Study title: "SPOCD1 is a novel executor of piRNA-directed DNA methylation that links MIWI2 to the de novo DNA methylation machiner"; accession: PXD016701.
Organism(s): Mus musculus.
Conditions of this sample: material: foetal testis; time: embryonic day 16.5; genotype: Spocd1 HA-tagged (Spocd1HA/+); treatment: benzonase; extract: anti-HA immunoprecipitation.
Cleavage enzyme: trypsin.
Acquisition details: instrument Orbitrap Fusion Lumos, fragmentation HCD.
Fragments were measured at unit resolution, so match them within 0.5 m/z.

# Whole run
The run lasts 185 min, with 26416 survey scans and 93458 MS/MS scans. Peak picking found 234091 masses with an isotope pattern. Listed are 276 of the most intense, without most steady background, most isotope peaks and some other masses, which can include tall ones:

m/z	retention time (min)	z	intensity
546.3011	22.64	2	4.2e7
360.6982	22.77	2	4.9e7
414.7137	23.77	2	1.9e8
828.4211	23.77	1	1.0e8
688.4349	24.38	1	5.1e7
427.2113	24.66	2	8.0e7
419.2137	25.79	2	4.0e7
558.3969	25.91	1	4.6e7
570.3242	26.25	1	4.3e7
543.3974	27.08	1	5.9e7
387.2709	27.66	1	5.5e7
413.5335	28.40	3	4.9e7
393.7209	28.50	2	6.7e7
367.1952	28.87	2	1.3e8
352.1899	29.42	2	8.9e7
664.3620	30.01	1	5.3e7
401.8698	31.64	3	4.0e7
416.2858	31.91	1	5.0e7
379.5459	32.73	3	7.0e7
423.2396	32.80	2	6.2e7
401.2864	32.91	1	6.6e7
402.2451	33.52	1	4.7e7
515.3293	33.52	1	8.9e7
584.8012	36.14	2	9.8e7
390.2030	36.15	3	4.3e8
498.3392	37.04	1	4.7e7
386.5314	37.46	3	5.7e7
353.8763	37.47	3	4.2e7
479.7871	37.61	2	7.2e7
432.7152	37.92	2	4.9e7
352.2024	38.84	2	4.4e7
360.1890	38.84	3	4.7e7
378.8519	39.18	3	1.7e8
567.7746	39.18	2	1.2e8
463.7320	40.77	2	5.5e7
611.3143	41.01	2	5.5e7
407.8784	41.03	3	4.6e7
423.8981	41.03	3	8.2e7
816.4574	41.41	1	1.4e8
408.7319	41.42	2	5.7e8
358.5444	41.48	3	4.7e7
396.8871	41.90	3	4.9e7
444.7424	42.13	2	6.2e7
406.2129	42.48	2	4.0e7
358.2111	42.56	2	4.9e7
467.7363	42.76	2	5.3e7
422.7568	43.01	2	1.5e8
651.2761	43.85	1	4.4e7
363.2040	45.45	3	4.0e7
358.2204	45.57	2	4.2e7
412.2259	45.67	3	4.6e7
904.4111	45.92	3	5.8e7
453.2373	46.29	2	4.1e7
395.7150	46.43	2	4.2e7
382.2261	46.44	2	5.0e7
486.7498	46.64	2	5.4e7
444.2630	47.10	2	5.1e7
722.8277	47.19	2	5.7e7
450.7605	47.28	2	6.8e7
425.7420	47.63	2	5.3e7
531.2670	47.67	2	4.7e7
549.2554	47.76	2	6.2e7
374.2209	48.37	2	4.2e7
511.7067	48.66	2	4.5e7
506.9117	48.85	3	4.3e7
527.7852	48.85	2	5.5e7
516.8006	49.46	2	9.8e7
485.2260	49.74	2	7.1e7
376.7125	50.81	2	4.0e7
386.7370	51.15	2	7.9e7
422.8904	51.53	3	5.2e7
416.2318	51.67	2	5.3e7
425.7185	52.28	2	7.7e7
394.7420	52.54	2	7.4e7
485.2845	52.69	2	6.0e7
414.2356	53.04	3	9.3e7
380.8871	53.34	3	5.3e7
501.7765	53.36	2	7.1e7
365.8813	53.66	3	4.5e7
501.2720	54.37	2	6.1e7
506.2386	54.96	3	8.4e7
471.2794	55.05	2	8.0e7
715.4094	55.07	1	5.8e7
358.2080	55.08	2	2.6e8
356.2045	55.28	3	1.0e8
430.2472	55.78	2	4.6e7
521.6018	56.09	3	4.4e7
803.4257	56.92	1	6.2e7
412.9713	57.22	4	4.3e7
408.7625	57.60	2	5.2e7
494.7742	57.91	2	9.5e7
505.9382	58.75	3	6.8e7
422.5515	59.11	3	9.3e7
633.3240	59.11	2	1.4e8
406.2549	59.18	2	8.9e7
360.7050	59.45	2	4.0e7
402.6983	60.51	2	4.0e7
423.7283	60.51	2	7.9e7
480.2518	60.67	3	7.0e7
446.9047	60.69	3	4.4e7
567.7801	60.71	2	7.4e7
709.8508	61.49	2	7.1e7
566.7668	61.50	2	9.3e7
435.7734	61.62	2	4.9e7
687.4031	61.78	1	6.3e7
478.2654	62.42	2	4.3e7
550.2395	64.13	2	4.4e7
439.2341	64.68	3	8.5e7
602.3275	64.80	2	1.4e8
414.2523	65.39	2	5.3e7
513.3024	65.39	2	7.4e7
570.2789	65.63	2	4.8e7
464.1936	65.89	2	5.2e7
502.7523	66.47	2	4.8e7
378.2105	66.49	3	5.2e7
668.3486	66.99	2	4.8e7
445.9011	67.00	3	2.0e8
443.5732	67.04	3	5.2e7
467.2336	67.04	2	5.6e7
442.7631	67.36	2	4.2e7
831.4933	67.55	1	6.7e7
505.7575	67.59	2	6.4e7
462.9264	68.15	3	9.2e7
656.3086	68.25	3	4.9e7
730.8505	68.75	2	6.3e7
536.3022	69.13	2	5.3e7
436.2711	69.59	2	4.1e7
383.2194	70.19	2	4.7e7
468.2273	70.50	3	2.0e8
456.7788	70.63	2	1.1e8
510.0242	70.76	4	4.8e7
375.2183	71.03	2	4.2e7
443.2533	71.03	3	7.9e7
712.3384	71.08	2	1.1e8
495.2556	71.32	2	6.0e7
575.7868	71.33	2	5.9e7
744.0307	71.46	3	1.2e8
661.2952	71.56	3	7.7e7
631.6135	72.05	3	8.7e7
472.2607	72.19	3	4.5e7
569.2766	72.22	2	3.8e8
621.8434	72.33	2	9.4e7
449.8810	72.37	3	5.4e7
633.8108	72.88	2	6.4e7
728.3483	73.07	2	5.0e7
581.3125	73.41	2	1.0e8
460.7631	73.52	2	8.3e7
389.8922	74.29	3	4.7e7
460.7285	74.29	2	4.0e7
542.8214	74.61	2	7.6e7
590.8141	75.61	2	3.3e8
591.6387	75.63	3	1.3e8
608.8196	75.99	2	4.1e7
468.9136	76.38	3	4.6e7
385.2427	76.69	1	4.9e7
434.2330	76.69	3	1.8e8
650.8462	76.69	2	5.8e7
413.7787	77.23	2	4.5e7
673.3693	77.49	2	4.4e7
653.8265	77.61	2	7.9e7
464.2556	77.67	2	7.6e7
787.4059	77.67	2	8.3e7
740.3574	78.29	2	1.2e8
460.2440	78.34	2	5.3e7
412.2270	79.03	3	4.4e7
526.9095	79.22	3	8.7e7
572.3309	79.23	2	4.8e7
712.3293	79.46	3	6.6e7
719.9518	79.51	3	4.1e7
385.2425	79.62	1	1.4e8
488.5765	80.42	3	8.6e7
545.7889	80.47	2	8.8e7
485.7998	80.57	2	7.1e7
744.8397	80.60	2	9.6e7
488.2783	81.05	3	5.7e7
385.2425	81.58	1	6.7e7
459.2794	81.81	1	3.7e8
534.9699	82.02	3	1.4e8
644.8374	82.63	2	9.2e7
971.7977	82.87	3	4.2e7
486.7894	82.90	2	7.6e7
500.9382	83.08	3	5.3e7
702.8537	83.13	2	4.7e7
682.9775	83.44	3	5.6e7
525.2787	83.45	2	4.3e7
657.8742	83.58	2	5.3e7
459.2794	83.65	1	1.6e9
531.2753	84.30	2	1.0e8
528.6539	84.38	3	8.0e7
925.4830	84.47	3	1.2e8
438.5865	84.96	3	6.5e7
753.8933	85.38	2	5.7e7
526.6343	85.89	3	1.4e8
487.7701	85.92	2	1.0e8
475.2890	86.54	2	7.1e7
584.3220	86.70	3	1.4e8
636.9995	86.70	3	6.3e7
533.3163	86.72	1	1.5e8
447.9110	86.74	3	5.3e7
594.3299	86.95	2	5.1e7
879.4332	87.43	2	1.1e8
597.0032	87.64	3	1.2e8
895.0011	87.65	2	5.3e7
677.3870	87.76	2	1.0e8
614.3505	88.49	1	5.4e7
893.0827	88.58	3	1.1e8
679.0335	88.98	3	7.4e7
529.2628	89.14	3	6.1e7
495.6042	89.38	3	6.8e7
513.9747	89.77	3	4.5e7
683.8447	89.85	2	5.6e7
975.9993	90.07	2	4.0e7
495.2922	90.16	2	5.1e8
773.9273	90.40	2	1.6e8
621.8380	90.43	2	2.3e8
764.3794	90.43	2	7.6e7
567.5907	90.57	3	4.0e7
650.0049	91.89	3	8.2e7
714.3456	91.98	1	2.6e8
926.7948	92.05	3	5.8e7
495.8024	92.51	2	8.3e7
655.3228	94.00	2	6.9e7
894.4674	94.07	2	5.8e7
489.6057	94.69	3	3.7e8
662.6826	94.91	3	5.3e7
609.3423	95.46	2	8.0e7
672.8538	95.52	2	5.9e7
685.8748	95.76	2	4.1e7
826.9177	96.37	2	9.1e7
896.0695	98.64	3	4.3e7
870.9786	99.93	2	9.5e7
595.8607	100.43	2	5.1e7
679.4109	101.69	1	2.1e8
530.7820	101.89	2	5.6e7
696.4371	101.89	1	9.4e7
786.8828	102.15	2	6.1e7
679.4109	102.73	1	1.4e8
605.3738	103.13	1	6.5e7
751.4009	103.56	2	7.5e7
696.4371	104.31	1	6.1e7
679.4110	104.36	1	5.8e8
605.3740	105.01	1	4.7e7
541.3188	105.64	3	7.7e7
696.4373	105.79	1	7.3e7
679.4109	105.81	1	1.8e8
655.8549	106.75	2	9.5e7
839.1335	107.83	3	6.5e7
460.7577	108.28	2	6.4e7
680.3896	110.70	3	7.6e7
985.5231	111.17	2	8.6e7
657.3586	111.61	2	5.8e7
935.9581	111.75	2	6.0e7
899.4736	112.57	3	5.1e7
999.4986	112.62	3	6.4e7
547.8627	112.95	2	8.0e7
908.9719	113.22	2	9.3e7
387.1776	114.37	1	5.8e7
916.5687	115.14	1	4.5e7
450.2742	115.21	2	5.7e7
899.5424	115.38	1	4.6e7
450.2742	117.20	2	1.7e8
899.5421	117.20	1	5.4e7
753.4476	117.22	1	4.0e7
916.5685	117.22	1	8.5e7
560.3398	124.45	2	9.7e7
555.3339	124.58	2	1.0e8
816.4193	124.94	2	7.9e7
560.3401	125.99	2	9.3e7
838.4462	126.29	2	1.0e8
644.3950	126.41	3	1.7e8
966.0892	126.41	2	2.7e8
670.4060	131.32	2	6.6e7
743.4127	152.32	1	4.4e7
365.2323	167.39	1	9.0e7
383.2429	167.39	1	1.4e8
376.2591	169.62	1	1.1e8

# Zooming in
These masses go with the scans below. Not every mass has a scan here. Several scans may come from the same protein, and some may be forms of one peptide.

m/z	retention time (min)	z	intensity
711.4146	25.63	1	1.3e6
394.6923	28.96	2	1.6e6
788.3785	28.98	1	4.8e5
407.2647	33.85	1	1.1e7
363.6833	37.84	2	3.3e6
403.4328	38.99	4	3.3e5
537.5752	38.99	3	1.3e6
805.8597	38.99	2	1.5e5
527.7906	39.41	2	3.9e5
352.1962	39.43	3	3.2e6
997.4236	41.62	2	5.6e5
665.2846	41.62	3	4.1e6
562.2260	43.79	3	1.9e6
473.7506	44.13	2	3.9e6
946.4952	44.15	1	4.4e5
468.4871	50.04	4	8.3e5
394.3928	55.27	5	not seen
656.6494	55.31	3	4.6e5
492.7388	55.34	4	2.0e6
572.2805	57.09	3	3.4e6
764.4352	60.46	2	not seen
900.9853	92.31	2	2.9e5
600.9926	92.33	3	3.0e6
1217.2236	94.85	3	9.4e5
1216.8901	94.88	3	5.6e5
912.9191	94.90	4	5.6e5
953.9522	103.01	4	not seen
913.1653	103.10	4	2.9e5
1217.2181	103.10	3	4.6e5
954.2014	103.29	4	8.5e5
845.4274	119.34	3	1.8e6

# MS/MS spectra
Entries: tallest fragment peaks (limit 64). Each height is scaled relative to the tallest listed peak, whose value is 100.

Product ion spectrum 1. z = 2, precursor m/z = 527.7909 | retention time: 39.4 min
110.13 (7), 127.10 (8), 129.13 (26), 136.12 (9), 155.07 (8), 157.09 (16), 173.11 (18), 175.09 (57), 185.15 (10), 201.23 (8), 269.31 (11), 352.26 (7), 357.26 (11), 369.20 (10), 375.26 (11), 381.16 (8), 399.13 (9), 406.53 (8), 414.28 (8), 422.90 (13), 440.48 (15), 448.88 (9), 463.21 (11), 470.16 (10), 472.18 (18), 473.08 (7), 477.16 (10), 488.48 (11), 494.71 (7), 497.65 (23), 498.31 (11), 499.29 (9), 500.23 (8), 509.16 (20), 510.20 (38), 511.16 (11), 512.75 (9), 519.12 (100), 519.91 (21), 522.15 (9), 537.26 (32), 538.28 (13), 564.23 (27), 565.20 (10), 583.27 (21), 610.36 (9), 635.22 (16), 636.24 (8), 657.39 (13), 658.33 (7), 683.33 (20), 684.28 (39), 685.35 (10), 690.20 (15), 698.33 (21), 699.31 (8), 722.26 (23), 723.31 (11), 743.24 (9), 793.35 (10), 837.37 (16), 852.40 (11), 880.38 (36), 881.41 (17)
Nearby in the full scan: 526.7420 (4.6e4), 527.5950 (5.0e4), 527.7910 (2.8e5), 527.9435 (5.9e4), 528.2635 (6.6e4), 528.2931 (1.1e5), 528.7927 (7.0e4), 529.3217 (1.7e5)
Candidate sequences:
  SIRDLASHR (confidence 99%)
Protein: Peroxidasin homolog (Pxdn, Q3UQ28)
Peak identities:
175.09	y1
399.13	y3
470.16	y4
583.27	y5
698.33	y6
357.26	b3
472.18	b4
880.38	b8
157.09	y1-H2O
381.16	y3-H2O
837.37	y7-NH3
173.11	a2
519.12	prec-H2O^2
110.13	immonium H
473.08	b4 M+1
699.31	y6 M+1
881.41	b8 M+1

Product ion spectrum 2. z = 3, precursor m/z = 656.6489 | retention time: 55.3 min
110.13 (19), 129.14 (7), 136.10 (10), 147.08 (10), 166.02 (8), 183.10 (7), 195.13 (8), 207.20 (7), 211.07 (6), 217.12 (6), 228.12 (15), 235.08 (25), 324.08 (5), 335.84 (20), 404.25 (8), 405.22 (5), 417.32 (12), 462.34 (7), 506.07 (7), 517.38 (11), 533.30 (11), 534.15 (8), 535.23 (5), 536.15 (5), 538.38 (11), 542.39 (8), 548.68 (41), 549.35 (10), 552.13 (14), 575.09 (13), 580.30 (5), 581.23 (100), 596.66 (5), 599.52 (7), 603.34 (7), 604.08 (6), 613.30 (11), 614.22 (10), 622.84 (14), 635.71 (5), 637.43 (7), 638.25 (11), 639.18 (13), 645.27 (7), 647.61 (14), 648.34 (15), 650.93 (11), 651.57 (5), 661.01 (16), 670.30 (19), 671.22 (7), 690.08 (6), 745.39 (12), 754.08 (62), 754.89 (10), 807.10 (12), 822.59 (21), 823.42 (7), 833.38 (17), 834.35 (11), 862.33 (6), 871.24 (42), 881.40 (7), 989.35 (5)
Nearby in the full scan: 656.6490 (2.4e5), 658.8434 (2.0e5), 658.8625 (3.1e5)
Candidate sequences:
  LNPHWDGDTVYHETRK (confidence 99%)
Protein: Peroxidasin homolog (Pxdn, Q3UQ28)
Peak identities:
147.08	y1
404.25	y3
533.30	y4
670.30	y5
335.84	y5^2
833.38	y6
417.32	y6^2
517.38	y8^2
603.34	y10^2
661.01	y11^2
754.08	y12^2
822.59	y13^2
548.68	y13^3
871.24	y14^2
581.23	y14^3
228.12	b2
462.34	b4
648.34	b5
129.14	y1-H2O
211.07	b2-NH3
575.09	y9^2 or y14-H2O^3
650.93	prec-H2O^3
110.13	immonium H
136.10	immonium Y
671.22	y5 M+1
834.35	y6 M+1

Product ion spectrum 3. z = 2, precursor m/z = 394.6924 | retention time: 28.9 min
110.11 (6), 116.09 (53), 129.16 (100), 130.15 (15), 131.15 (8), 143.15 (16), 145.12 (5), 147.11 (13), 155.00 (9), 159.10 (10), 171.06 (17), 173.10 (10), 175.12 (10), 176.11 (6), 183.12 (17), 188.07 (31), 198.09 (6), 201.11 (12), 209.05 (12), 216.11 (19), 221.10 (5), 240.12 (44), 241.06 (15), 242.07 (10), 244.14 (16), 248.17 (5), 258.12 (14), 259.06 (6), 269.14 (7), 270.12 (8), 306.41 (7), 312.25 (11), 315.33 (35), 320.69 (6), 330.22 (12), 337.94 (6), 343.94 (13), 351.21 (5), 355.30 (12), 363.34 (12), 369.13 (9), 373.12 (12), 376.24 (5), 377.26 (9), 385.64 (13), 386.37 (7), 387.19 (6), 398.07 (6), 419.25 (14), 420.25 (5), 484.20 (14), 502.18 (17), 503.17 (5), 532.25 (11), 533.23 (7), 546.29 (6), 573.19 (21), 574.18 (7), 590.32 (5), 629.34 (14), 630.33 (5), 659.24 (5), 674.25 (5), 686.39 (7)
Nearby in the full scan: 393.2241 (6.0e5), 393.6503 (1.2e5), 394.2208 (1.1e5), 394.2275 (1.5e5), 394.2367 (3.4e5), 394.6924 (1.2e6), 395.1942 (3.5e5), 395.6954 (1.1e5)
Candidate sequences:
  NTAEEKP (confidence 99%)
Protein: Peroxidasin homolog (Pxdn, Q3UQ28)
Peak identities:
116.09	y1
244.14	y2
373.12	y3
502.18	y4
573.19	y5
674.25	y6
216.11	b2
484.20	y4-H2O
198.09	b2-H2O
269.14	b3-H2O
270.12	b3-NH3
398.07	b4-H2O
188.07	a2
385.64	prec-H2O^2
503.17	y4 M+1
574.18	y5 M+1

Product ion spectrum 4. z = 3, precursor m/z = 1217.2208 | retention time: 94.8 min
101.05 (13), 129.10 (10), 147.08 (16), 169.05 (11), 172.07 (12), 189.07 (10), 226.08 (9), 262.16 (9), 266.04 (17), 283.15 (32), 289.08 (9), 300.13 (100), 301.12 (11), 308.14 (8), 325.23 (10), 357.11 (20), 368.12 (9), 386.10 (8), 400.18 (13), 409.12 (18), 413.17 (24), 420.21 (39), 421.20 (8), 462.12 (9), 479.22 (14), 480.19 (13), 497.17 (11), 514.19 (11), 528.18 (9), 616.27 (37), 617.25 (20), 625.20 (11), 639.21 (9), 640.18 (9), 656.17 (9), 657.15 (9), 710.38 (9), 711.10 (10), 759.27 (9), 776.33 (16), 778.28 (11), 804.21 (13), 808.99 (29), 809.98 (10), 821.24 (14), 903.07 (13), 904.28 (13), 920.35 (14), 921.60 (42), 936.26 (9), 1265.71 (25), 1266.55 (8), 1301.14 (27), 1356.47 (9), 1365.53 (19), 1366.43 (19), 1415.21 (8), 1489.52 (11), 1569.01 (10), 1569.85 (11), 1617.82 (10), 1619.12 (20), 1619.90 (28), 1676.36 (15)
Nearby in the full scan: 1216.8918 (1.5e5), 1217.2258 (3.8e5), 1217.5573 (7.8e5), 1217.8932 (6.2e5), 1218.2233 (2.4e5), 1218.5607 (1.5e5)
Candidate sequences:
  NGQITC[Carbamidomethyl]FVEAC[Carbamidomethyl]Q[Deamidated]PAAC[Carbamidomethyl]PQPVKVEGAC[Carbamidomethyl]C[Carbamidomethyl]PVC[Carbamidomethyl]LK (confidence 45%)
  NGQITC[Carbamidomethyl]FVEAC[Carbamidomethyl]QPAAC[Carbamidomethyl]PQ[Deamidated]PVKVEGAC[Carbamidomethyl]C[Carbamidomethyl]PVC[Carbamidomethyl]LK (confidence 35%)
  another sequence or form (confidence 20%)
The doubt is over which residue is modified.
Protein: Peroxidasin homolog (Pxdn, Q3UQ28), if the peptide is right
Peak identities under the best match:
147.08	y1
420.21	y3
616.27	y5
776.33	y6
936.26	y7
808.99	y14^2
921.60	y16^2
1265.71	y22^2
1301.14	y23^2
1365.53	y24^2
1415.21	y25^2
1569.01	y27^2
1619.12	y28^2
172.07	b2
300.13	b3
413.17	b4
514.19	b5
821.24	b7
920.35	b8
129.10	y1-H2O
759.27	y6-NH3
283.15	b3-NH3
497.17	b5-NH3
656.17	b6-H2O
804.21	b7-NH3
1489.52	b13-NH3
421.20	y3 M+1

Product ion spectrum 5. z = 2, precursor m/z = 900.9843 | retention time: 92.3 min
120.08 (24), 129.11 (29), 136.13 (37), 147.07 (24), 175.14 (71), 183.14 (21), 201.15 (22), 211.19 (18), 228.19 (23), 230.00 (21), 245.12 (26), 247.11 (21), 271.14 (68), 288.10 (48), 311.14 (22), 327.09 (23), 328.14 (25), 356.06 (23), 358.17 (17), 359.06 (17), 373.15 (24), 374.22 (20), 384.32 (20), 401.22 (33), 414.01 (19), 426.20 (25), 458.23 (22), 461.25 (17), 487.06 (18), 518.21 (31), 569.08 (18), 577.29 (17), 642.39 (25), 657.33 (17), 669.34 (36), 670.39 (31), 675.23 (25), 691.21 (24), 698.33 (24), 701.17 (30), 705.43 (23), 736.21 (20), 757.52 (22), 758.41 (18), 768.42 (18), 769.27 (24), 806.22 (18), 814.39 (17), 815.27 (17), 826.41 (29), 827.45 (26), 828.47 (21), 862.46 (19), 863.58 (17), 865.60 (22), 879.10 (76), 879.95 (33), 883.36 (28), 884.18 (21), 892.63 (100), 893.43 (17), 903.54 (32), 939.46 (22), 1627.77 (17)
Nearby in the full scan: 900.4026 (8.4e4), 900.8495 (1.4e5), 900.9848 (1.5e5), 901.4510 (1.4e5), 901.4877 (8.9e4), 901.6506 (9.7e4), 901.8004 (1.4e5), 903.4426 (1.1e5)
Candidate sequences:
  MRIPSQLLNTELTER (confidence 90%)
Protein: Peroxidasin homolog (Pxdn, Q3UQ28)
Peak identities:
175.14	y1
518.21	y4
862.46	y7
701.17	y12^2
757.52	y13^2
288.10	b2
401.22	b3
826.41	b7
939.46	b8
642.39	b11^2
271.14	b2-NH3
373.15	a3

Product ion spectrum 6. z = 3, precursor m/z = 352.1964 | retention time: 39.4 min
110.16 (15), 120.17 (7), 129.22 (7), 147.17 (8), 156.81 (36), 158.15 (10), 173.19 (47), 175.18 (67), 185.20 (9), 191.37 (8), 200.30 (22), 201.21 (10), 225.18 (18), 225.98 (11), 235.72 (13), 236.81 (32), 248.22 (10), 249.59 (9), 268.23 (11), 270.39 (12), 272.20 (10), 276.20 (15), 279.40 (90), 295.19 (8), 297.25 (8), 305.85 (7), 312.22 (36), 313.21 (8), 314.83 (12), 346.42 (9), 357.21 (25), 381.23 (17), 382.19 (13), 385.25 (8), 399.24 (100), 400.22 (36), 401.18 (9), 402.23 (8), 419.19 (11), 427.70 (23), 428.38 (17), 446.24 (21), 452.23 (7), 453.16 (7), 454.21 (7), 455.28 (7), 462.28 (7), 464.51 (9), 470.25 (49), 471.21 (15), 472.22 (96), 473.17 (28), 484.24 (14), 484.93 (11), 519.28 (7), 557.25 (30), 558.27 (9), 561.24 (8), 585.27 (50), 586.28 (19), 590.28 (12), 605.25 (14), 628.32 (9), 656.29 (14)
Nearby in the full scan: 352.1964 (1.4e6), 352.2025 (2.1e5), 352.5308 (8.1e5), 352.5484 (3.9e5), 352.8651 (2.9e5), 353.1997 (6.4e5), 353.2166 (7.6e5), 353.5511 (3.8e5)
The same neutral mass as scan 1, in a different charge state and at about the same time. Shared peaks include that scan's b3, b4, y1, y3 and y4.
Candidate sequences:
  SIRDLASHR (confidence 99%)
Protein: Peroxidasin homolog (Pxdn, Q3UQ28)
Peak identities:
175.18	y1
312.22	y2
156.81	y2^2
399.24	y3
200.30	y3^2
470.25	y4
235.72	y4^2
427.70	y7^2
484.24	y8^2
357.21	b3
472.22	b4
236.81	b4^2
585.27	b5
656.29	b6
295.19	y2-NH3
381.23	y3-H2O
452.23	y4-H2O
454.21	b4-H2O
455.28	b4-NH3
173.19	a2
346.42	prec-H2O^3
110.16	immonium H
400.22	y3 M+1
471.21	y4 M+1
473.17	b4 M+1
586.28	b5 M+1

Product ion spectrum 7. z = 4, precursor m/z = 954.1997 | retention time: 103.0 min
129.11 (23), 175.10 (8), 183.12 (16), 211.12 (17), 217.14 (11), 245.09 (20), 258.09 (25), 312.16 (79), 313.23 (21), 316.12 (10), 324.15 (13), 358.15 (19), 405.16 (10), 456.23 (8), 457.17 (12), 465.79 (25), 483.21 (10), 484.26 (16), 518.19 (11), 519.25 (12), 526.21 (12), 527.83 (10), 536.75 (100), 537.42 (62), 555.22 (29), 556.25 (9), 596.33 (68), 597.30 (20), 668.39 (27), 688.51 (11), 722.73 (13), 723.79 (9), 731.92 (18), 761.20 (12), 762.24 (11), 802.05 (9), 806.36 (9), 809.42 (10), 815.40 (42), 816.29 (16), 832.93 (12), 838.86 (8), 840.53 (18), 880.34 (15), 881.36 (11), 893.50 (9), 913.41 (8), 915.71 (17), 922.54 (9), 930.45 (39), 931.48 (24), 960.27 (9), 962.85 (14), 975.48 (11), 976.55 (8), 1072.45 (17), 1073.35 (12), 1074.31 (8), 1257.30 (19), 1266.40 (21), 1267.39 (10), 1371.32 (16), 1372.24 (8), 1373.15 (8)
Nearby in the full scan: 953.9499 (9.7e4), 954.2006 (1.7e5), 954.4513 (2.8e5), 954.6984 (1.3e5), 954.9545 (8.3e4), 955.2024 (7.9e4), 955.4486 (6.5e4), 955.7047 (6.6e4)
Candidate sequences:
  SGKPLLPFATGPPTEC[Carbamidomethyl]M[Oxidation]RDENESPIPC[Carbamidomethyl]FLAGDHR with an M+1 precursor (confidence 30%)
  SGKPLLPFATGPPTEC[Carbamidomethyl]M[Oxidation]RDEN[Deamidated]ESPIPC[Carbamidomethyl]FLAGDHR (confidence 10%)
  another sequence or form (confidence 60%)
Protein: Peroxidasin homolog (Pxdn, Q3UQ28), if the peptide is right
Peak identities under the best match:
175.10	y1
312.16	y2
484.26	y4
555.22	y5
668.39	y6
815.40	y7
975.48	y8
1072.45	y9
536.75	y9^2
915.71	y23^3
483.21	b5
596.33	b6
840.53	b8
456.23	b9^2
1371.32	b25^2
893.50	b9-H2O
1257.30	b23-H2O^2
245.09	a3
1266.40	b23^2 or y21-H2O^2
556.25	y5 M+1
597.30	b6 M+1
816.29	y7 M+1
976.55	y8 M+1
1073.35	y9 M+1

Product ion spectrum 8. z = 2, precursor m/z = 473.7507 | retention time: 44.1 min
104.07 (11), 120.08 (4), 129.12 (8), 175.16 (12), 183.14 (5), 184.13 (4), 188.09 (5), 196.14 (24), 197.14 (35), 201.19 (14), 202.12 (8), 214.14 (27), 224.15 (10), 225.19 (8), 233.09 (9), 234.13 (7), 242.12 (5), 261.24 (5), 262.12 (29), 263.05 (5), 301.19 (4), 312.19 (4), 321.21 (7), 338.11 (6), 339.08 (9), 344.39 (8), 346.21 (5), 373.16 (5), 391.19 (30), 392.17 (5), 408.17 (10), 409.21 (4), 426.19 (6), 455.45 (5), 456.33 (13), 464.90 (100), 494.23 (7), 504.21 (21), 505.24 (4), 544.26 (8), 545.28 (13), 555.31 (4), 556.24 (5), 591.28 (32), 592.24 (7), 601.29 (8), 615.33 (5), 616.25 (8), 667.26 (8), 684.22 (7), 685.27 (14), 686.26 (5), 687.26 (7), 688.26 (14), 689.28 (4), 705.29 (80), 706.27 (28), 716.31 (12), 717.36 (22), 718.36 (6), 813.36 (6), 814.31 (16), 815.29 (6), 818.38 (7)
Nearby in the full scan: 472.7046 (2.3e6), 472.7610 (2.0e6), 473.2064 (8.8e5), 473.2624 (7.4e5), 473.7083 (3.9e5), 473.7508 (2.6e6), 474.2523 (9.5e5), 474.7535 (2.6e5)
Candidate sequences:
  QINSLESR (confidence 99%)
Protein: Peroxidasin homolog (Pxdn, Q3UQ28)
Peak identities:
175.16	y1
262.12	y2
391.19	y3
504.21	y4
591.28	y5
705.29	y6
818.38	y7
242.12	b2
556.24	b5
685.27	b6
373.16	y3-H2O
687.26	y6-H2O
688.26	y6-NH3
224.15	b2-H2O
338.11	b3-H2O
339.08	b3-NH3
426.19	b4-NH3
667.26	b6-H2O
214.14	a2
464.90	prec-H2O^2
392.17	y3 M+1
505.24	y4 M+1
592.24	y5 M+1
686.26	b6 M+1
689.28	y6-NH3 M+1
706.27	y6 M+1

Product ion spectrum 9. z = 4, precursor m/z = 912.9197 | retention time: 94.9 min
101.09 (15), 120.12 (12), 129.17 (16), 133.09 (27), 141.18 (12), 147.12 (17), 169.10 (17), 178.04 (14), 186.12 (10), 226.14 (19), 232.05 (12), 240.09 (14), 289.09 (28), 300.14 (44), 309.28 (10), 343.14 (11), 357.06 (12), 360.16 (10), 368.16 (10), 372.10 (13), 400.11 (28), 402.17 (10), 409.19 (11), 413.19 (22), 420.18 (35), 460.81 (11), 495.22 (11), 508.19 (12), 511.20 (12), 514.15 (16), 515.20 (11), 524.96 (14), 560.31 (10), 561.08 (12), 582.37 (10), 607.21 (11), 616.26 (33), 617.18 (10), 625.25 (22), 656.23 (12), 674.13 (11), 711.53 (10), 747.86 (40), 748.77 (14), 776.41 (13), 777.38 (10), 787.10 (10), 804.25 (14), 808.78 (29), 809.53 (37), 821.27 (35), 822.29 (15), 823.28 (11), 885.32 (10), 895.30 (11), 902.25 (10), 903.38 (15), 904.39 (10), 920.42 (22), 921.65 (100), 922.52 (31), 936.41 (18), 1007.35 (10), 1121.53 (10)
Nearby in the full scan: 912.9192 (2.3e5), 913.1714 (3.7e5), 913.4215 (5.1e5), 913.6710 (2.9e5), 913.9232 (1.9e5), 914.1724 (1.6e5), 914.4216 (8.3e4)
Candidate sequences:
  NGQITC[Carbamidomethyl]FVEAC[Carbamidomethyl]QPAAC[Carbamidomethyl]PQPVKVEGAC[Carbamidomethyl]C[Carbamidomethyl]PVC[Carbamidomethyl]LK (confidence 99%)
Protein: Peroxidasin homolog (Pxdn, Q3UQ28)
Peak identities:
147.12	y1
420.18	y3
616.26	y5
776.41	y6
936.41	y7
1007.35	y8
921.65	y16^2
1121.53	y20^2
747.86	y20^3
300.14	b3
413.19	b4
514.15	b5
821.27	b7
920.42	b8
402.17	y3-H2O
656.23	b6-H2O
903.38	b8-NH3
895.30	b16-H2O^2
120.12	immonium F
617.18	y5 M+1
822.29	b7 M+1

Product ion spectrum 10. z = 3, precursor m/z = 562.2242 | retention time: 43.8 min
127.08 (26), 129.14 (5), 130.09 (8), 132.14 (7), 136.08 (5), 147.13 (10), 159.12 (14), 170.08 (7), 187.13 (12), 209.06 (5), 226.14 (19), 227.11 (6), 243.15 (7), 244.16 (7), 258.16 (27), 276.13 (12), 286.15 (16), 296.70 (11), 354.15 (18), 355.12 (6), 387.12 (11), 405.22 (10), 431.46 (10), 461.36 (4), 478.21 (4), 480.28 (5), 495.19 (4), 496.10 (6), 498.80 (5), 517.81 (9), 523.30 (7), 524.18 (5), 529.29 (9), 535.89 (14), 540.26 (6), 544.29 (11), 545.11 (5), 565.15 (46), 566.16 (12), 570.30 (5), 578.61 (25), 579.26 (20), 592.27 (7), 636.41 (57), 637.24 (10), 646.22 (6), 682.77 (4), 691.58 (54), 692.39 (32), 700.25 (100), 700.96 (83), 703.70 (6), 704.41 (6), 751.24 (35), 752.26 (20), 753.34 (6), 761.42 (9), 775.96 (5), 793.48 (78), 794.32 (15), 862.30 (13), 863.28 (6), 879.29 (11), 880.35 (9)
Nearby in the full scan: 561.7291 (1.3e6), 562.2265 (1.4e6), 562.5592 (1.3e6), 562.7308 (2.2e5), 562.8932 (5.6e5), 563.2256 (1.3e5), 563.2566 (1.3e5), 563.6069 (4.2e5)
Candidate sequences:
  VWQDC[Carbamidomethyl]C[Carbamidomethyl]EDC[Carbamidomethyl]RTR (confidence 99%)
Protein: Peroxidasin homolog (Pxdn, Q3UQ28)
Peak identities:
276.13	y2
592.27	y4
296.70	y4^2
354.15	y5^2
498.80	y7^2
578.61	y8^2
636.41	y9^2
700.25	y10^2
793.48	y11^2
286.15	b2
529.29	b4
258.16	a2 or y2-H2O
159.12	immonium W

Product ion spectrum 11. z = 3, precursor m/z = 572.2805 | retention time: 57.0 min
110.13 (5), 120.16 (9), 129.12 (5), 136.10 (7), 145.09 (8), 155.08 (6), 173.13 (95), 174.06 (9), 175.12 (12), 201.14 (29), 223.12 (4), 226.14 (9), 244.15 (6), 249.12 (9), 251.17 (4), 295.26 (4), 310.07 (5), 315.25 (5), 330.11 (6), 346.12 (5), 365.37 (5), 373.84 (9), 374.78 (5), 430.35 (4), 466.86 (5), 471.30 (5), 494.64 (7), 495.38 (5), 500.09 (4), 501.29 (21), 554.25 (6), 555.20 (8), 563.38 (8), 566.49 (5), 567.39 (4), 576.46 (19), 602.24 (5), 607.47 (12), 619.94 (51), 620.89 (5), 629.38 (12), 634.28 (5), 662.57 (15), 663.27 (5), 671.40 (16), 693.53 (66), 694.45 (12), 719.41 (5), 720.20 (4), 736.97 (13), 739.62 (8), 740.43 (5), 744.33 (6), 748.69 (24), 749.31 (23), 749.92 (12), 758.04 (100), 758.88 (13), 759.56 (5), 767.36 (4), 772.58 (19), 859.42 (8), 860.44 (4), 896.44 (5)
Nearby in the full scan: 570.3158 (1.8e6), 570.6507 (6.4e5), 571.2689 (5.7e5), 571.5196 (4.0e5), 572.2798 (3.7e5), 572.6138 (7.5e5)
Candidate sequences:
  SLEFSYEDDKPTKR (confidence 99%)
Protein: Peroxidasin homolog (Pxdn, Q3UQ28)
Peak identities:
175.12	y1
501.29	y4
629.38	y5
744.33	y6
859.42	y7
430.35	y7^2
576.46	y9^2
619.94	y10^2
693.53	y11^2
758.04	y12^2
201.14	b2
330.11	b3
173.13	a2
120.16	immonium F
136.10	immonium Y
860.44	y7 M+1

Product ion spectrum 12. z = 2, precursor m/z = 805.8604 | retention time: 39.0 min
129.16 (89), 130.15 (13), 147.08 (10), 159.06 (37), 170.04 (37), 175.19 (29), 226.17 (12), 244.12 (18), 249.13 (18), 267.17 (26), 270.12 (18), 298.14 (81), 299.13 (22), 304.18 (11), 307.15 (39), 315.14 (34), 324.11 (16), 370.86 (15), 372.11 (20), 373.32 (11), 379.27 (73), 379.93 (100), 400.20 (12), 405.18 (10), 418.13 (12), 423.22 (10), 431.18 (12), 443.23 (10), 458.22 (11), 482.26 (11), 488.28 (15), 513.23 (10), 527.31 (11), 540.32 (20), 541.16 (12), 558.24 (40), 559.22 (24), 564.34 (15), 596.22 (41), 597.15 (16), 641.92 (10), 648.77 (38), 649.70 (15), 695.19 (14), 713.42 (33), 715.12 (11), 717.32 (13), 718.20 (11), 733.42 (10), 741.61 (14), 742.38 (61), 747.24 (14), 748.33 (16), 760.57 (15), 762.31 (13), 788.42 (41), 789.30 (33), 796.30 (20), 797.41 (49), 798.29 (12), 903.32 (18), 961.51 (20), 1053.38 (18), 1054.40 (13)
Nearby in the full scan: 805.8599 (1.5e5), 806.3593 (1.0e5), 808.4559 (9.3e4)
Candidate sequences:
  WKKDPC[Carbamidomethyl]TVC[Carbamidomethyl]EC[Carbamidomethyl]K (confidence 99%)
Protein: Peroxidasin homolog (Pxdn, Q3UQ28)
Peak identities:
147.08	y1
307.15	y2
596.22	y4
695.19	y5
796.30	y6
1053.38	y8
527.31	y8^2
648.77	y10^2
315.14	b2
443.23	b3
558.24	b4
129.16	y1-H2O
418.13	y3-H2O
298.14	b2-NH3
540.32	b4-H2O
597.15	y4 M+1
1054.40	y8 M+1

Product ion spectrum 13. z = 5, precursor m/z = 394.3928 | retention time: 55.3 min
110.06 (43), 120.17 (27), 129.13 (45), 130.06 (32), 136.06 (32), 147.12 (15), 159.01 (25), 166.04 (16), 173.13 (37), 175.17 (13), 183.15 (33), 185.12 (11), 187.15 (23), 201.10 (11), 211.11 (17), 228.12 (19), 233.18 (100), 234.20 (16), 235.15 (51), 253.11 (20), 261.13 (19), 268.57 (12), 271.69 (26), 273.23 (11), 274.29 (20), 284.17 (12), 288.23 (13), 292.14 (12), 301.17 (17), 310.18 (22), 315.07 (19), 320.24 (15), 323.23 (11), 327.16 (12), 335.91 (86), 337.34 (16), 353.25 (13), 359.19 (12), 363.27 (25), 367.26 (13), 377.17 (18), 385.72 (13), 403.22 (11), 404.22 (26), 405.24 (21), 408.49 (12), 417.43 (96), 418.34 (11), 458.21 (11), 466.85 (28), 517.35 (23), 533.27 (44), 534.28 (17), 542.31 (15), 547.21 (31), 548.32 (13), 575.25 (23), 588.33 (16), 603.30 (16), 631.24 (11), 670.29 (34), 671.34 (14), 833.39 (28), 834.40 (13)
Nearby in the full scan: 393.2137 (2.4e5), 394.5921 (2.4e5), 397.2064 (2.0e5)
The same neutral mass as scan 2, in a different charge state and at about the same time. Shared peaks include scan 2's y1, y3, y4, y5, y5^2, y6^2, y8^2 and y10^2.
Candidate sequences:
  LNPHWDGDTVYHETRK (confidence 99%)
Protein: Peroxidasin homolog (Pxdn, Q3UQ28)
Peak identities:
147.12	y1
404.22	y3
533.27	y4
670.29	y5
335.91	y5^2
417.43	y6^2
517.35	y8^2
603.30	y10^2
228.12	b2
129.13	y1-H2O
211.11	b2-NH3
631.24	b5-NH3
833.39	y6 or b14^2
110.06	immonium H
136.06	immonium Y
159.01	immonium W
534.28	y4 M+1
671.34	y5 M+1

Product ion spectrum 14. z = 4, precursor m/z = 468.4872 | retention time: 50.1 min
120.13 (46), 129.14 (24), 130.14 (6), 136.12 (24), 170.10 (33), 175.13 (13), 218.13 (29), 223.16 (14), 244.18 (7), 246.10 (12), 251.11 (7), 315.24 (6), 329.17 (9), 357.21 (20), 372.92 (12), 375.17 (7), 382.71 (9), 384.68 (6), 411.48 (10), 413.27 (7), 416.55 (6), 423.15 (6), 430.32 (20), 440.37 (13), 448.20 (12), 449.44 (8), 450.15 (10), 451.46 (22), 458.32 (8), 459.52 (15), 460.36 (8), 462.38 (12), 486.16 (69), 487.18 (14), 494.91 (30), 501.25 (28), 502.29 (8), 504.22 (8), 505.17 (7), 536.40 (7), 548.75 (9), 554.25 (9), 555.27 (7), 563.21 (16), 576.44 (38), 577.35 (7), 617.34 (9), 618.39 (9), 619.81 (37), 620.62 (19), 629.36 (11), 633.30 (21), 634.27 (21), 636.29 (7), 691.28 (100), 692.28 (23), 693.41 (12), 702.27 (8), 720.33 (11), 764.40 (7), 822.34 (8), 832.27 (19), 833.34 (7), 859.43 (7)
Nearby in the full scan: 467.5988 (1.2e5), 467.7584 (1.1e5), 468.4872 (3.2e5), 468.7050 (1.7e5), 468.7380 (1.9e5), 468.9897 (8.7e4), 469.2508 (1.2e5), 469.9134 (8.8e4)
Compared with scan 11, the neutral mass is about 156.10 Da heavier. The peaks in common include that scan's y1, y4, y5, y7, y7^2, y9^2 and y10^2. Moved by the same mass: scan 11's b2 to 357.21 (b3 here), b3 to 486.16 (b4 here).
Candidate sequences:
  RSLEFSYEDDKPTKR (confidence 99%)
Protein: Peroxidasin homolog (Pxdn, Q3UQ28)
Peak identities:
175.13	y1
501.25	y4
251.11	y4^2
629.36	y5
315.24	y5^2
372.92	y6^2
859.43	y7
430.32	y7^2
494.91	y8^2
576.44	y9^2
619.81	y10^2
244.18	b2
357.21	b3
486.16	b4
633.30	b5
720.33	b6
702.27	b6-H2O
129.14	a1
329.17	a3
120.13	immonium F
136.12	immonium Y
487.18	b4 M+1
502.29	y4 M+1

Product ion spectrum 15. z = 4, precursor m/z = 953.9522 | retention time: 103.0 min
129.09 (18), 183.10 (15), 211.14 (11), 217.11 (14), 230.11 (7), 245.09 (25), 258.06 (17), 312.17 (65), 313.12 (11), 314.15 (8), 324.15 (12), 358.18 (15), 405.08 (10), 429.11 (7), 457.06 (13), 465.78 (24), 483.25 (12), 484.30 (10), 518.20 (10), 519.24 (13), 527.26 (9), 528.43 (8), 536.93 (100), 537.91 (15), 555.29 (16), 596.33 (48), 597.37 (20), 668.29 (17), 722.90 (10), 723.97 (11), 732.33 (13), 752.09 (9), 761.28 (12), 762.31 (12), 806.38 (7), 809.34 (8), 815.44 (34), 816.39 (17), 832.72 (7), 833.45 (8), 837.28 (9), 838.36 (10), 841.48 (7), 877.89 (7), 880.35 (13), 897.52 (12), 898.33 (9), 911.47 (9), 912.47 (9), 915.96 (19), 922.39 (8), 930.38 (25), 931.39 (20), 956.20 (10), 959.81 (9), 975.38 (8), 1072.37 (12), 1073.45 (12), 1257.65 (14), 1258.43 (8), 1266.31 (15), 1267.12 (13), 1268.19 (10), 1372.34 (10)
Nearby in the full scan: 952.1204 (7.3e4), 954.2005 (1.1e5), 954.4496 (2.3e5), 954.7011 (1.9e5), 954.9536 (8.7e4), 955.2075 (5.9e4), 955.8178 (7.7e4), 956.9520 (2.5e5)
Candidate sequences:
  SGKPLLPFATGPPTEC[Carbamidomethyl]M[Oxidation]RDENESPIPC[Carbamidomethyl]FLAGDHR (confidence 90%)
Protein: Peroxidasin homolog (Pxdn, Q3UQ28)
Peak identities:
312.17	y2
555.29	y5
668.29	y6
815.44	y7
975.38	y8
1072.37	y9
536.93	y9^2
483.25	b5
596.33	b6
911.47	b9
1266.31	b23^2
245.09	a3
597.37	b6 M+1
816.39	y7 M+1

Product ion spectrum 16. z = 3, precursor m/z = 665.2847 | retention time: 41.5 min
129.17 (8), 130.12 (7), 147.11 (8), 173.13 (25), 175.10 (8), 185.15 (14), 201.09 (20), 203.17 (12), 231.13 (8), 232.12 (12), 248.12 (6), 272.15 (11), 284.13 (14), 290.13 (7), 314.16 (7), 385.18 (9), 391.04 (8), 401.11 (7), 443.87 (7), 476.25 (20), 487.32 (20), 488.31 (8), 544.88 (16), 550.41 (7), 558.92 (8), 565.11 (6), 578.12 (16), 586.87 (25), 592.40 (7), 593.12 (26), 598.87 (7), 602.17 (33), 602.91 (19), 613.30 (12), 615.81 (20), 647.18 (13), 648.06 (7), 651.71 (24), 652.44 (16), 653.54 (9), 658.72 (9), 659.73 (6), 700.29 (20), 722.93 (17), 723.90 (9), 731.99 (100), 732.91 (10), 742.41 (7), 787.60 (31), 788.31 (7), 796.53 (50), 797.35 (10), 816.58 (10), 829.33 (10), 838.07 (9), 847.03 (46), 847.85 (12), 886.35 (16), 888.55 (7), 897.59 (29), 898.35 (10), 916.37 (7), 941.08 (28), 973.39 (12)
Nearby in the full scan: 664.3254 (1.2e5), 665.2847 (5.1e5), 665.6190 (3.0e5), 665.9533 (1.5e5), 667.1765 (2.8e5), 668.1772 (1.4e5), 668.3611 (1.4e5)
Candidate sequences:
  LSTTEC[Carbamidomethyl]VDDSGESHGGNTK (confidence 99%)
Protein: Peroxidasin homolog (Pxdn, Q3UQ28)
Peak identities:
147.11	y1
248.12	y2
476.25	y5
613.30	y6
700.29	y7
829.33	y8
886.35	y9
443.87	y9^2
973.39	y10
487.32	y10^2
544.88	y11^2
602.17	y12^2
651.71	y13^2
731.99	y14^2
796.53	y15^2
847.03	y16^2
565.11	y16^3
897.59	y17^2
941.08	y18^2
201.09	b2
788.31	b15^2
129.17	y1-H2O
231.13	y2-NH3
401.11	y4-H2O
722.93	y14-H2O^2
284.13	b3-H2O
385.18	b4-H2O
173.13	a2

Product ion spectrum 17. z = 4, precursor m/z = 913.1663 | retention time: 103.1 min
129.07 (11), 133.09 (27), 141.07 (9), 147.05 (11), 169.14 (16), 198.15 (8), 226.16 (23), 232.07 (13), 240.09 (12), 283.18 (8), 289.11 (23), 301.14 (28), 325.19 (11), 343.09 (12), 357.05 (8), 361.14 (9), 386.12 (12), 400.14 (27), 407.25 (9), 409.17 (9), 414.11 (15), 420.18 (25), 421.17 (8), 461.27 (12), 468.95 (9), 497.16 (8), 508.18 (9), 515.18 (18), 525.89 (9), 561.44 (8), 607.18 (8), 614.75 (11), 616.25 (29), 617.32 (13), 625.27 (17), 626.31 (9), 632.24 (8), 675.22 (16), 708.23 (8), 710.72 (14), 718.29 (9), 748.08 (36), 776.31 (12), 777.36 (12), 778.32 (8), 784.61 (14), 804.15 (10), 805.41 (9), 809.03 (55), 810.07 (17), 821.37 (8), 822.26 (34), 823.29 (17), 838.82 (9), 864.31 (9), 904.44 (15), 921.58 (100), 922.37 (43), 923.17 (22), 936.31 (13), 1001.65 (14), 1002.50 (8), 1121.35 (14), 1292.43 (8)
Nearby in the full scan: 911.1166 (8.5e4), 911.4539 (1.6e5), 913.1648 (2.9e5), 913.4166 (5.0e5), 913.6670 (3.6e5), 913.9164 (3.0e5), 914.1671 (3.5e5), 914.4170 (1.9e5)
Compared with scan 9, this peptide measures about 0.99 Da heavier. Shared peaks include that scan's y1, y3, y5, y6, y7, y16^2 and y20^3.
Candidate sequences:
  N[Deamidated]GQITC[Carbamidomethyl]FVEAC[Carbamidomethyl]QPAAC[Carbamidomethyl]PQPVKVEGAC[Carbamidomethyl]C[Carbamidomethyl]PVC[Carbamidomethyl]LK (confidence 95%)
Protein: Peroxidasin homolog (Pxdn, Q3UQ28)
Peak identities:
147.05	y1
420.18	y3
616.25	y5
776.31	y6
936.31	y7
1292.43	y11
809.03	y14^2
921.58	y16^2
614.75	y16^3
1001.65	y17^2
748.08	y20^3
301.14	b3
414.11	b4
515.18	b5
675.22	b6
822.26	b7
129.07	y1-H2O
283.18	b3-H2O
497.16	b5-H2O
386.12	a4
1121.35	b10 or y20^2
421.17	y3 M+1
617.32	y5 M+1
823.29	b7 M+1

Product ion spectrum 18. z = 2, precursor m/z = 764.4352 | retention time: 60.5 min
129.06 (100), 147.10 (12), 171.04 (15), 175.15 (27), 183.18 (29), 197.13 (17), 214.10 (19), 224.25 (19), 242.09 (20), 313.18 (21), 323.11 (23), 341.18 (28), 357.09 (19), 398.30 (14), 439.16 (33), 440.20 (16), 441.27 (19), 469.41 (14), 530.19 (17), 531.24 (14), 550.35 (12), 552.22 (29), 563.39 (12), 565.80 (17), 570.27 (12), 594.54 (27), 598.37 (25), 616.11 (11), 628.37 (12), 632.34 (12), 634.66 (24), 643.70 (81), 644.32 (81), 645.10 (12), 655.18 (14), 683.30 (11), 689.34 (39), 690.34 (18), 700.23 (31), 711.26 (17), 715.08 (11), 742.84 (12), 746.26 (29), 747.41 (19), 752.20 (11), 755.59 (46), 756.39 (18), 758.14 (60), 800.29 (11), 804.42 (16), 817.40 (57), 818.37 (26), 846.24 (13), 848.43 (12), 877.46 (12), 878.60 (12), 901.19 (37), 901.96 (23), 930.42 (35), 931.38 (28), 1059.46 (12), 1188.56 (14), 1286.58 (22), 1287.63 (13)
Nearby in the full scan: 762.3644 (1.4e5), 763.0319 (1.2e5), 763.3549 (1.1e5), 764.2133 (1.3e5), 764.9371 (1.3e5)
Candidate sequences:
  KIVGAEIQHITYR (confidence 99%)
Protein: Peroxidasin homolog (Pxdn, Q3UQ28)
Peak identities:
175.15	y1
439.16	y3
552.22	y4
689.34	y5
817.40	y6
930.42	y7
1059.46	y8
530.19	y8^2
565.80	y9^2
594.54	y10^2
1286.58	y11
644.32	y11^2
700.23	y12^2
242.09	b2
341.18	b3
398.30	b4
598.37	b6
711.26	b7
323.11	b3-H2O
214.10	a2
313.18	a3
441.27	a5
570.27	a6
755.59	prec-H2O^2
690.34	y5 M+1
818.37	y6 M+1
1287.63	y11 M+1

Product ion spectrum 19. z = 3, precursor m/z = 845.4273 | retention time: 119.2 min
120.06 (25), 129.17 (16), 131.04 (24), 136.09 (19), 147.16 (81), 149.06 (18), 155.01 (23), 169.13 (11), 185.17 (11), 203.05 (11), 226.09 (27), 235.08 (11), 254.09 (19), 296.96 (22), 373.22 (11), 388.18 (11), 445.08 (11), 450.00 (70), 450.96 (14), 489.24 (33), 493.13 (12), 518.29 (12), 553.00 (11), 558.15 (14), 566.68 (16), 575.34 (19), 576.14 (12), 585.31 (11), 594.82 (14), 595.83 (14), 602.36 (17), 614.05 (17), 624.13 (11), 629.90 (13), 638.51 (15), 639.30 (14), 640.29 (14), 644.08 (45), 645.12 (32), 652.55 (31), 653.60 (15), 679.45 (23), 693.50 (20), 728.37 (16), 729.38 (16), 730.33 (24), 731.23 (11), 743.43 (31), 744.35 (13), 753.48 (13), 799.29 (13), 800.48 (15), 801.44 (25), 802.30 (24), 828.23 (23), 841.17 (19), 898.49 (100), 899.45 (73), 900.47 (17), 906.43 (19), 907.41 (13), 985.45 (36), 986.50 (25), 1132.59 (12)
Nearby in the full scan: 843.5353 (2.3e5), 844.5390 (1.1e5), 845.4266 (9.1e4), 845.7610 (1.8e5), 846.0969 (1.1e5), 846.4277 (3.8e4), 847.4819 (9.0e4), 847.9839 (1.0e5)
Candidate sequences:
  DGDRLWYENPGVFSPAQLTQLK (confidence 99%)
Protein: Peroxidasin homolog (Pxdn, Q3UQ28)
Peak identities:
147.16	y1
388.18	y3
489.24	y4
602.36	y5
730.33	y6
801.44	y7
898.49	y8
450.00	y8^2
985.45	y9
1132.59	y10
743.43	b6
906.43	b7
518.29	b8^2
575.34	b9^2
652.55	b11^2
585.31	y5-NH3
155.01	b2-H2O
120.06	immonium F
136.09	immonium Y
731.23	y6 M+1
744.35	b6 M+1
899.45	y8 M+1
907.41	b7 M+1
986.50	y9 M+1

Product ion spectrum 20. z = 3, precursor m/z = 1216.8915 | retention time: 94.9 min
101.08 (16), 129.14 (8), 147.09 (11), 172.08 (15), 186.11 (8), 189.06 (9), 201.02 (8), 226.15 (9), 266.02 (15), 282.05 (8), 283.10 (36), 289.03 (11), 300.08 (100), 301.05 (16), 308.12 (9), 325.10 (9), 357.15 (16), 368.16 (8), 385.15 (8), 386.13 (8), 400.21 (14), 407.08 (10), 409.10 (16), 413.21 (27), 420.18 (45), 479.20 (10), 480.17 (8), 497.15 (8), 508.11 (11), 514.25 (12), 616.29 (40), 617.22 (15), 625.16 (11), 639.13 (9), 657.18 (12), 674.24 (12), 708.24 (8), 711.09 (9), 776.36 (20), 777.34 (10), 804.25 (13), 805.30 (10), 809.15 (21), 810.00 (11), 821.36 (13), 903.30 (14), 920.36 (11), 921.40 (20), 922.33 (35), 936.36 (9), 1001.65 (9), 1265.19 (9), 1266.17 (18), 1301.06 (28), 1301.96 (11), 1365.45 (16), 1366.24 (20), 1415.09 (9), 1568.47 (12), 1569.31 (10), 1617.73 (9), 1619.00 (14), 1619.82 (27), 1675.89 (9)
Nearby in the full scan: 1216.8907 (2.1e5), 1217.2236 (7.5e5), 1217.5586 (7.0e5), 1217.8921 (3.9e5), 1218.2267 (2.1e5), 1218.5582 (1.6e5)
Same neutral mass as scan 9, at another charge and at about the same time. Shared peaks include scan 9's b7, b8, y1, y3, y5, y6, y7 and y16^2.
Candidate sequences:
  NGQITC[Carbamidomethyl]FVEAC[Carbamidomethyl]QPAAC[Carbamidomethyl]PQPVKVEGAC[Carbamidomethyl]C[Carbamidomethyl]PVC[Carbamidomethyl]LK (confidence 99%)
Protein: Peroxidasin homolog (Pxdn, Q3UQ28)
Peak identities:
147.09	y1
420.18	y3
616.29	y5
776.36	y6
936.36	y7
711.09	y12^2
809.15	y14^2
921.40	y16^2
1001.65	y17^2
1265.19	y22^2
1301.06	y23^2
1365.45	y24^2
1415.09	y25^2
1568.47	y27^2
1619.00	y28^2
172.08	b2
300.08	b3
413.21	b4
514.25	b5
674.24	b6
821.36	b7
920.36	b8
129.14	y1-H2O
282.05	b3-H2O
283.10	b3-NH3
497.15	b5-NH3
657.18	b6-NH3
804.25	b7-NH3
903.30	b8-NH3
617.22	y5 M+1
777.34	y6 M+1

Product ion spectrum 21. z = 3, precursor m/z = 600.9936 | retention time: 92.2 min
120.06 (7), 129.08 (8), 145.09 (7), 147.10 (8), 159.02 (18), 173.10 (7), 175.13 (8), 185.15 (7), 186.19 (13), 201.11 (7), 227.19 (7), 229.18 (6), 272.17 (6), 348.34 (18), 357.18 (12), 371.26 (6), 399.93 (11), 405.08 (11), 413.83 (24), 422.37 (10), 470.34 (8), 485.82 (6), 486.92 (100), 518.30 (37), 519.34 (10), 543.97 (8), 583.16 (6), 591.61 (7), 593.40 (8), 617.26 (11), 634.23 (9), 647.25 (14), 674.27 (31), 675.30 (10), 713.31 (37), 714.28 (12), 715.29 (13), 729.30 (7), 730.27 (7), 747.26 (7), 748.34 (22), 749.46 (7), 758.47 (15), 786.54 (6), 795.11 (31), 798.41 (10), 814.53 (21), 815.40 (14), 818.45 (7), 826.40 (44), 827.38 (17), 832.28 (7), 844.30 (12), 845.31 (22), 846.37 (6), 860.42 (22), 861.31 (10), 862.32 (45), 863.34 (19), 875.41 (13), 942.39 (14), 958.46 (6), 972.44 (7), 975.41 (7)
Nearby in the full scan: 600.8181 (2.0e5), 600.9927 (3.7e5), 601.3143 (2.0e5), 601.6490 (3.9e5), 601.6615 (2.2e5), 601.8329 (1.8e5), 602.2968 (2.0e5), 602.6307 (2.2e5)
The same neutral mass as scan 5, at another charge and at about the same time. The peaks in common include that scan's b7, y1, y4 and y7.
Candidate sequences:
  MRIPSQLLNTELTER (confidence 99%)
Protein: Peroxidasin homolog (Pxdn, Q3UQ28)
Peak identities:
175.13	y1
405.08	y3
518.30	y4
647.25	y5
748.34	y6
862.32	y7
975.41	y8
201.11	b3^2
713.31	b6
357.18	b6^2
826.40	b7
413.83	b7^2
730.27	y6-H2O
845.31	y7-NH3
958.46	y8-NH3
519.34	y4 M+1
714.28	b6 M+1
827.38	b7 M+1
846.37	y7-NH3 M+1
863.34	y7 M+1

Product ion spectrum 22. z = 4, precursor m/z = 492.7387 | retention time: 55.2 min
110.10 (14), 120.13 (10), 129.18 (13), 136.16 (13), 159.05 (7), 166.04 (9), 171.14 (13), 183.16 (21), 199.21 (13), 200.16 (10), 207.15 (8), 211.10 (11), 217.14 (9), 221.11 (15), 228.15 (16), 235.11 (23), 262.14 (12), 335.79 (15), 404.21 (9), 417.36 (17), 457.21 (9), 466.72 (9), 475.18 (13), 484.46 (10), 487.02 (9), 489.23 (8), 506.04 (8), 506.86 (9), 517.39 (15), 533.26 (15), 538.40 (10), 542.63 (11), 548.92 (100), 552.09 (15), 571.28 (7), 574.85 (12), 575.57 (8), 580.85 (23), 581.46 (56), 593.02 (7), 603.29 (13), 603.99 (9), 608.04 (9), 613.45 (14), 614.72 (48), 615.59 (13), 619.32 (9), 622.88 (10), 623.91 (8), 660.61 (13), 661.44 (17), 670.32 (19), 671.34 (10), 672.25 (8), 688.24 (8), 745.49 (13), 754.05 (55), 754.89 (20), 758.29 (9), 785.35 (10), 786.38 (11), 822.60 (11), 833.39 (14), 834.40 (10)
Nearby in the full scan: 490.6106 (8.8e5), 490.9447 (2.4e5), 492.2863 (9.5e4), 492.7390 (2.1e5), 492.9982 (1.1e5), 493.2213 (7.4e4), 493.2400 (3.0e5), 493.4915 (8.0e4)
The same neutral mass as scan 2, at another charge and at about the same time. Recurring here: scan 2's y4, y5, y6^2, y8^2, y10^2, y12^2, y13^2 and y13^3.
Candidate sequences:
  LNPHWDGDTVYHETRK (confidence 99%)
Protein: Peroxidasin homolog (Pxdn, Q3UQ28)
Peak identities:
404.21	y3
533.26	y4
670.32	y5
417.36	y6^2
517.39	y8^2
574.85	y9^2
603.29	y10^2
754.05	y12^2
822.60	y13^2
548.92	y13^3
228.15	b2
211.10	b2-NH3
833.39	y6 or b14^2
110.10	immonium H
136.16	immonium Y
159.05	immonium W
671.34	y5 M+1

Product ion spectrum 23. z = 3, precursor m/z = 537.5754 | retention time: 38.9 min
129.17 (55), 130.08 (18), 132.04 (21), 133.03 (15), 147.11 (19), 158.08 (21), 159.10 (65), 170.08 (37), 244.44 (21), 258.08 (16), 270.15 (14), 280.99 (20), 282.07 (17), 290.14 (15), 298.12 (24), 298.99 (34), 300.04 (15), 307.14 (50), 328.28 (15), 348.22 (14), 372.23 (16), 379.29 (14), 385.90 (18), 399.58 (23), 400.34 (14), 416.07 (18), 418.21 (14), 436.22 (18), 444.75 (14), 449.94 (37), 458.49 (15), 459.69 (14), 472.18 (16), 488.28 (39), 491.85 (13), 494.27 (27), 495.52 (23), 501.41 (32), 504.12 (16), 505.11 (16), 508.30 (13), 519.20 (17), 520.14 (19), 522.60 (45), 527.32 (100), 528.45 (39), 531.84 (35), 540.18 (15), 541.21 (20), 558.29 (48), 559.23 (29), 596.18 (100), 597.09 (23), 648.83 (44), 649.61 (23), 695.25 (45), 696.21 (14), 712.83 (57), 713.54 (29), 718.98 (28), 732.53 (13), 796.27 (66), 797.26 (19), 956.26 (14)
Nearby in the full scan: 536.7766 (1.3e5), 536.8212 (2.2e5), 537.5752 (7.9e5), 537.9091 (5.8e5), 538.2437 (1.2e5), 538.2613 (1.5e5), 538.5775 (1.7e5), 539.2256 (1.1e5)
Same neutral mass as scan 12, at another charge and at about the same time. The peaks in common include that scan's b4, y1, y2, y4, y5, y6, y8^2 and y10^2.
Candidate sequences:
  WKKDPC[Carbamidomethyl]TVC[Carbamidomethyl]EC[Carbamidomethyl]K (confidence 99%)
Protein: Peroxidasin homolog (Pxdn, Q3UQ28)
Peak identities:
147.11	y1
307.14	y2
436.22	y3
596.18	y4
695.25	y5
348.22	y5^2
796.27	y6
956.26	y7
527.32	y8^2
648.83	y10^2
712.83	y11^2
158.08	b2^2
558.29	b4
328.28	b5^2
508.30	b8^2
129.17	y1-H2O
290.14	y2-NH3
298.12	b2-NH3
541.21	b4-NH3
531.84	prec-H2O^3
159.10	immonium W
597.09	y4 M+1
696.21	y5 M+1
797.26	y6 M+1

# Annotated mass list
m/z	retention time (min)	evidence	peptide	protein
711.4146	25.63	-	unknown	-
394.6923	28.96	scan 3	NTAEEKP	Pxdn
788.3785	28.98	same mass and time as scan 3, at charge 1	NTAEEKP	Pxdn
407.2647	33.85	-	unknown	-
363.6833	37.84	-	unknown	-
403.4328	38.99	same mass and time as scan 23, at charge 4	WKKDPC[Carbamidomethyl]TVC[Carbamidomethyl]EC[Carbamidomethyl]K	Pxdn
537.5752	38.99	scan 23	WKKDPC[Carbamidomethyl]TVC[Carbamidomethyl]EC[Carbamidomethyl]K	Pxdn
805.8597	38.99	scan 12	WKKDPC[Carbamidomethyl]TVC[Carbamidomethyl]EC[Carbamidomethyl]K	Pxdn
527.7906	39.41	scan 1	SIRDLASHR	Pxdn
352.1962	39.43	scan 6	SIRDLASHR	Pxdn
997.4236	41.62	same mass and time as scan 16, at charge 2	LSTTEC[Carbamidomethyl]VDDSGESHGGNTK	Pxdn
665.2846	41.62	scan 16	LSTTEC[Carbamidomethyl]VDDSGESHGGNTK	Pxdn
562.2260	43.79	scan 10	VWQDC[Carbamidomethyl]C[Carbamidomethyl]EDC[Carbamidomethyl]RTR	Pxdn
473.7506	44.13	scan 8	QINSLESR	Pxdn
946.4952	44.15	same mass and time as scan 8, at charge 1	QINSLESR	Pxdn
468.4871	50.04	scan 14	RSLEFSYEDDKPTKR	Pxdn
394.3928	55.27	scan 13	LNPHWDGDTVYHETRK	Pxdn
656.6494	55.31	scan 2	LNPHWDGDTVYHETRK	Pxdn
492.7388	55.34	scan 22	LNPHWDGDTVYHETRK	Pxdn
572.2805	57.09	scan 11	SLEFSYEDDKPTKR	Pxdn
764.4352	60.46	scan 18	KIVGAEIQHITYR	Pxdn
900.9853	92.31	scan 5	MRIPSQLLNTELTER	Pxdn
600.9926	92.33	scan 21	MRIPSQLLNTELTER	Pxdn
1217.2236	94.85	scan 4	NGQITC[Carbamidomethyl]FVEAC[Carbamidomethyl]Q[Deamidated]PAAC[Carbamidomethyl]PQPVKVEGAC[Carbamidomethyl]C[Carbamidomethyl]PVC[Carbamidomethyl]LK (only a guess)	Pxdn, if the peptide is right
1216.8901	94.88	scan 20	NGQITC[Carbamidomethyl]FVEAC[Carbamidomethyl]QPAAC[Carbamidomethyl]PQPVKVEGAC[Carbamidomethyl]C[Carbamidomethyl]PVC[Carbamidomethyl]LK	Pxdn
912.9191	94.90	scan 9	NGQITC[Carbamidomethyl]FVEAC[Carbamidomethyl]QPAAC[Carbamidomethyl]PQPVKVEGAC[Carbamidomethyl]C[Carbamidomethyl]PVC[Carbamidomethyl]LK	Pxdn
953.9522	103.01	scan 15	SGKPLLPFATGPPTEC[Carbamidomethyl]M[Oxidation]RDENESPIPC[Carbamidomethyl]FLAGDHR	Pxdn
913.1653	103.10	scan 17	N[Deamidated]GQITC[Carbamidomethyl]FVEAC[Carbamidomethyl]QPAAC[Carbamidomethyl]PQPVKVEGAC[Carbamidomethyl]C[Carbamidomethyl]PVC[Carbamidomethyl]LK	Pxdn
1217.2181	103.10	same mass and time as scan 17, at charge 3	N[Deamidated]GQITC[Carbamidomethyl]FVEAC[Carbamidomethyl]QPAAC[Carbamidomethyl]PQPVKVEGAC[Carbamidomethyl]C[Carbamidomethyl]PVC[Carbamidomethyl]LK	Pxdn
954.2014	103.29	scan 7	SGKPLLPFATGPPTEC[Carbamidomethyl]M[Oxidation]RDENESPIPC[Carbamidomethyl]FLAGDHR with an M+1 precursor (only a guess)	Pxdn, if the peptide is right
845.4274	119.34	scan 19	DGDRLWYENPGVFSPAQLTQLK	Pxdn

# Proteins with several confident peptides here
- Scans 1, 2, 3, 5, 6, 8, 9, 10, 11, 12, 13, 14, 15, 16, 17, 18, 19, 20, 21, 22 and 23: 14 peptides of Peroxidasin homolog (Pxdn, Q3UQ28). These scans cover residues 922-930, 941-974, 1002-1029, 1125-1139, 1242-1263, 1308-1319, 1333-1347 and 1398-1475 of its 1475 residues. Scans 4 and 7 may belong here too.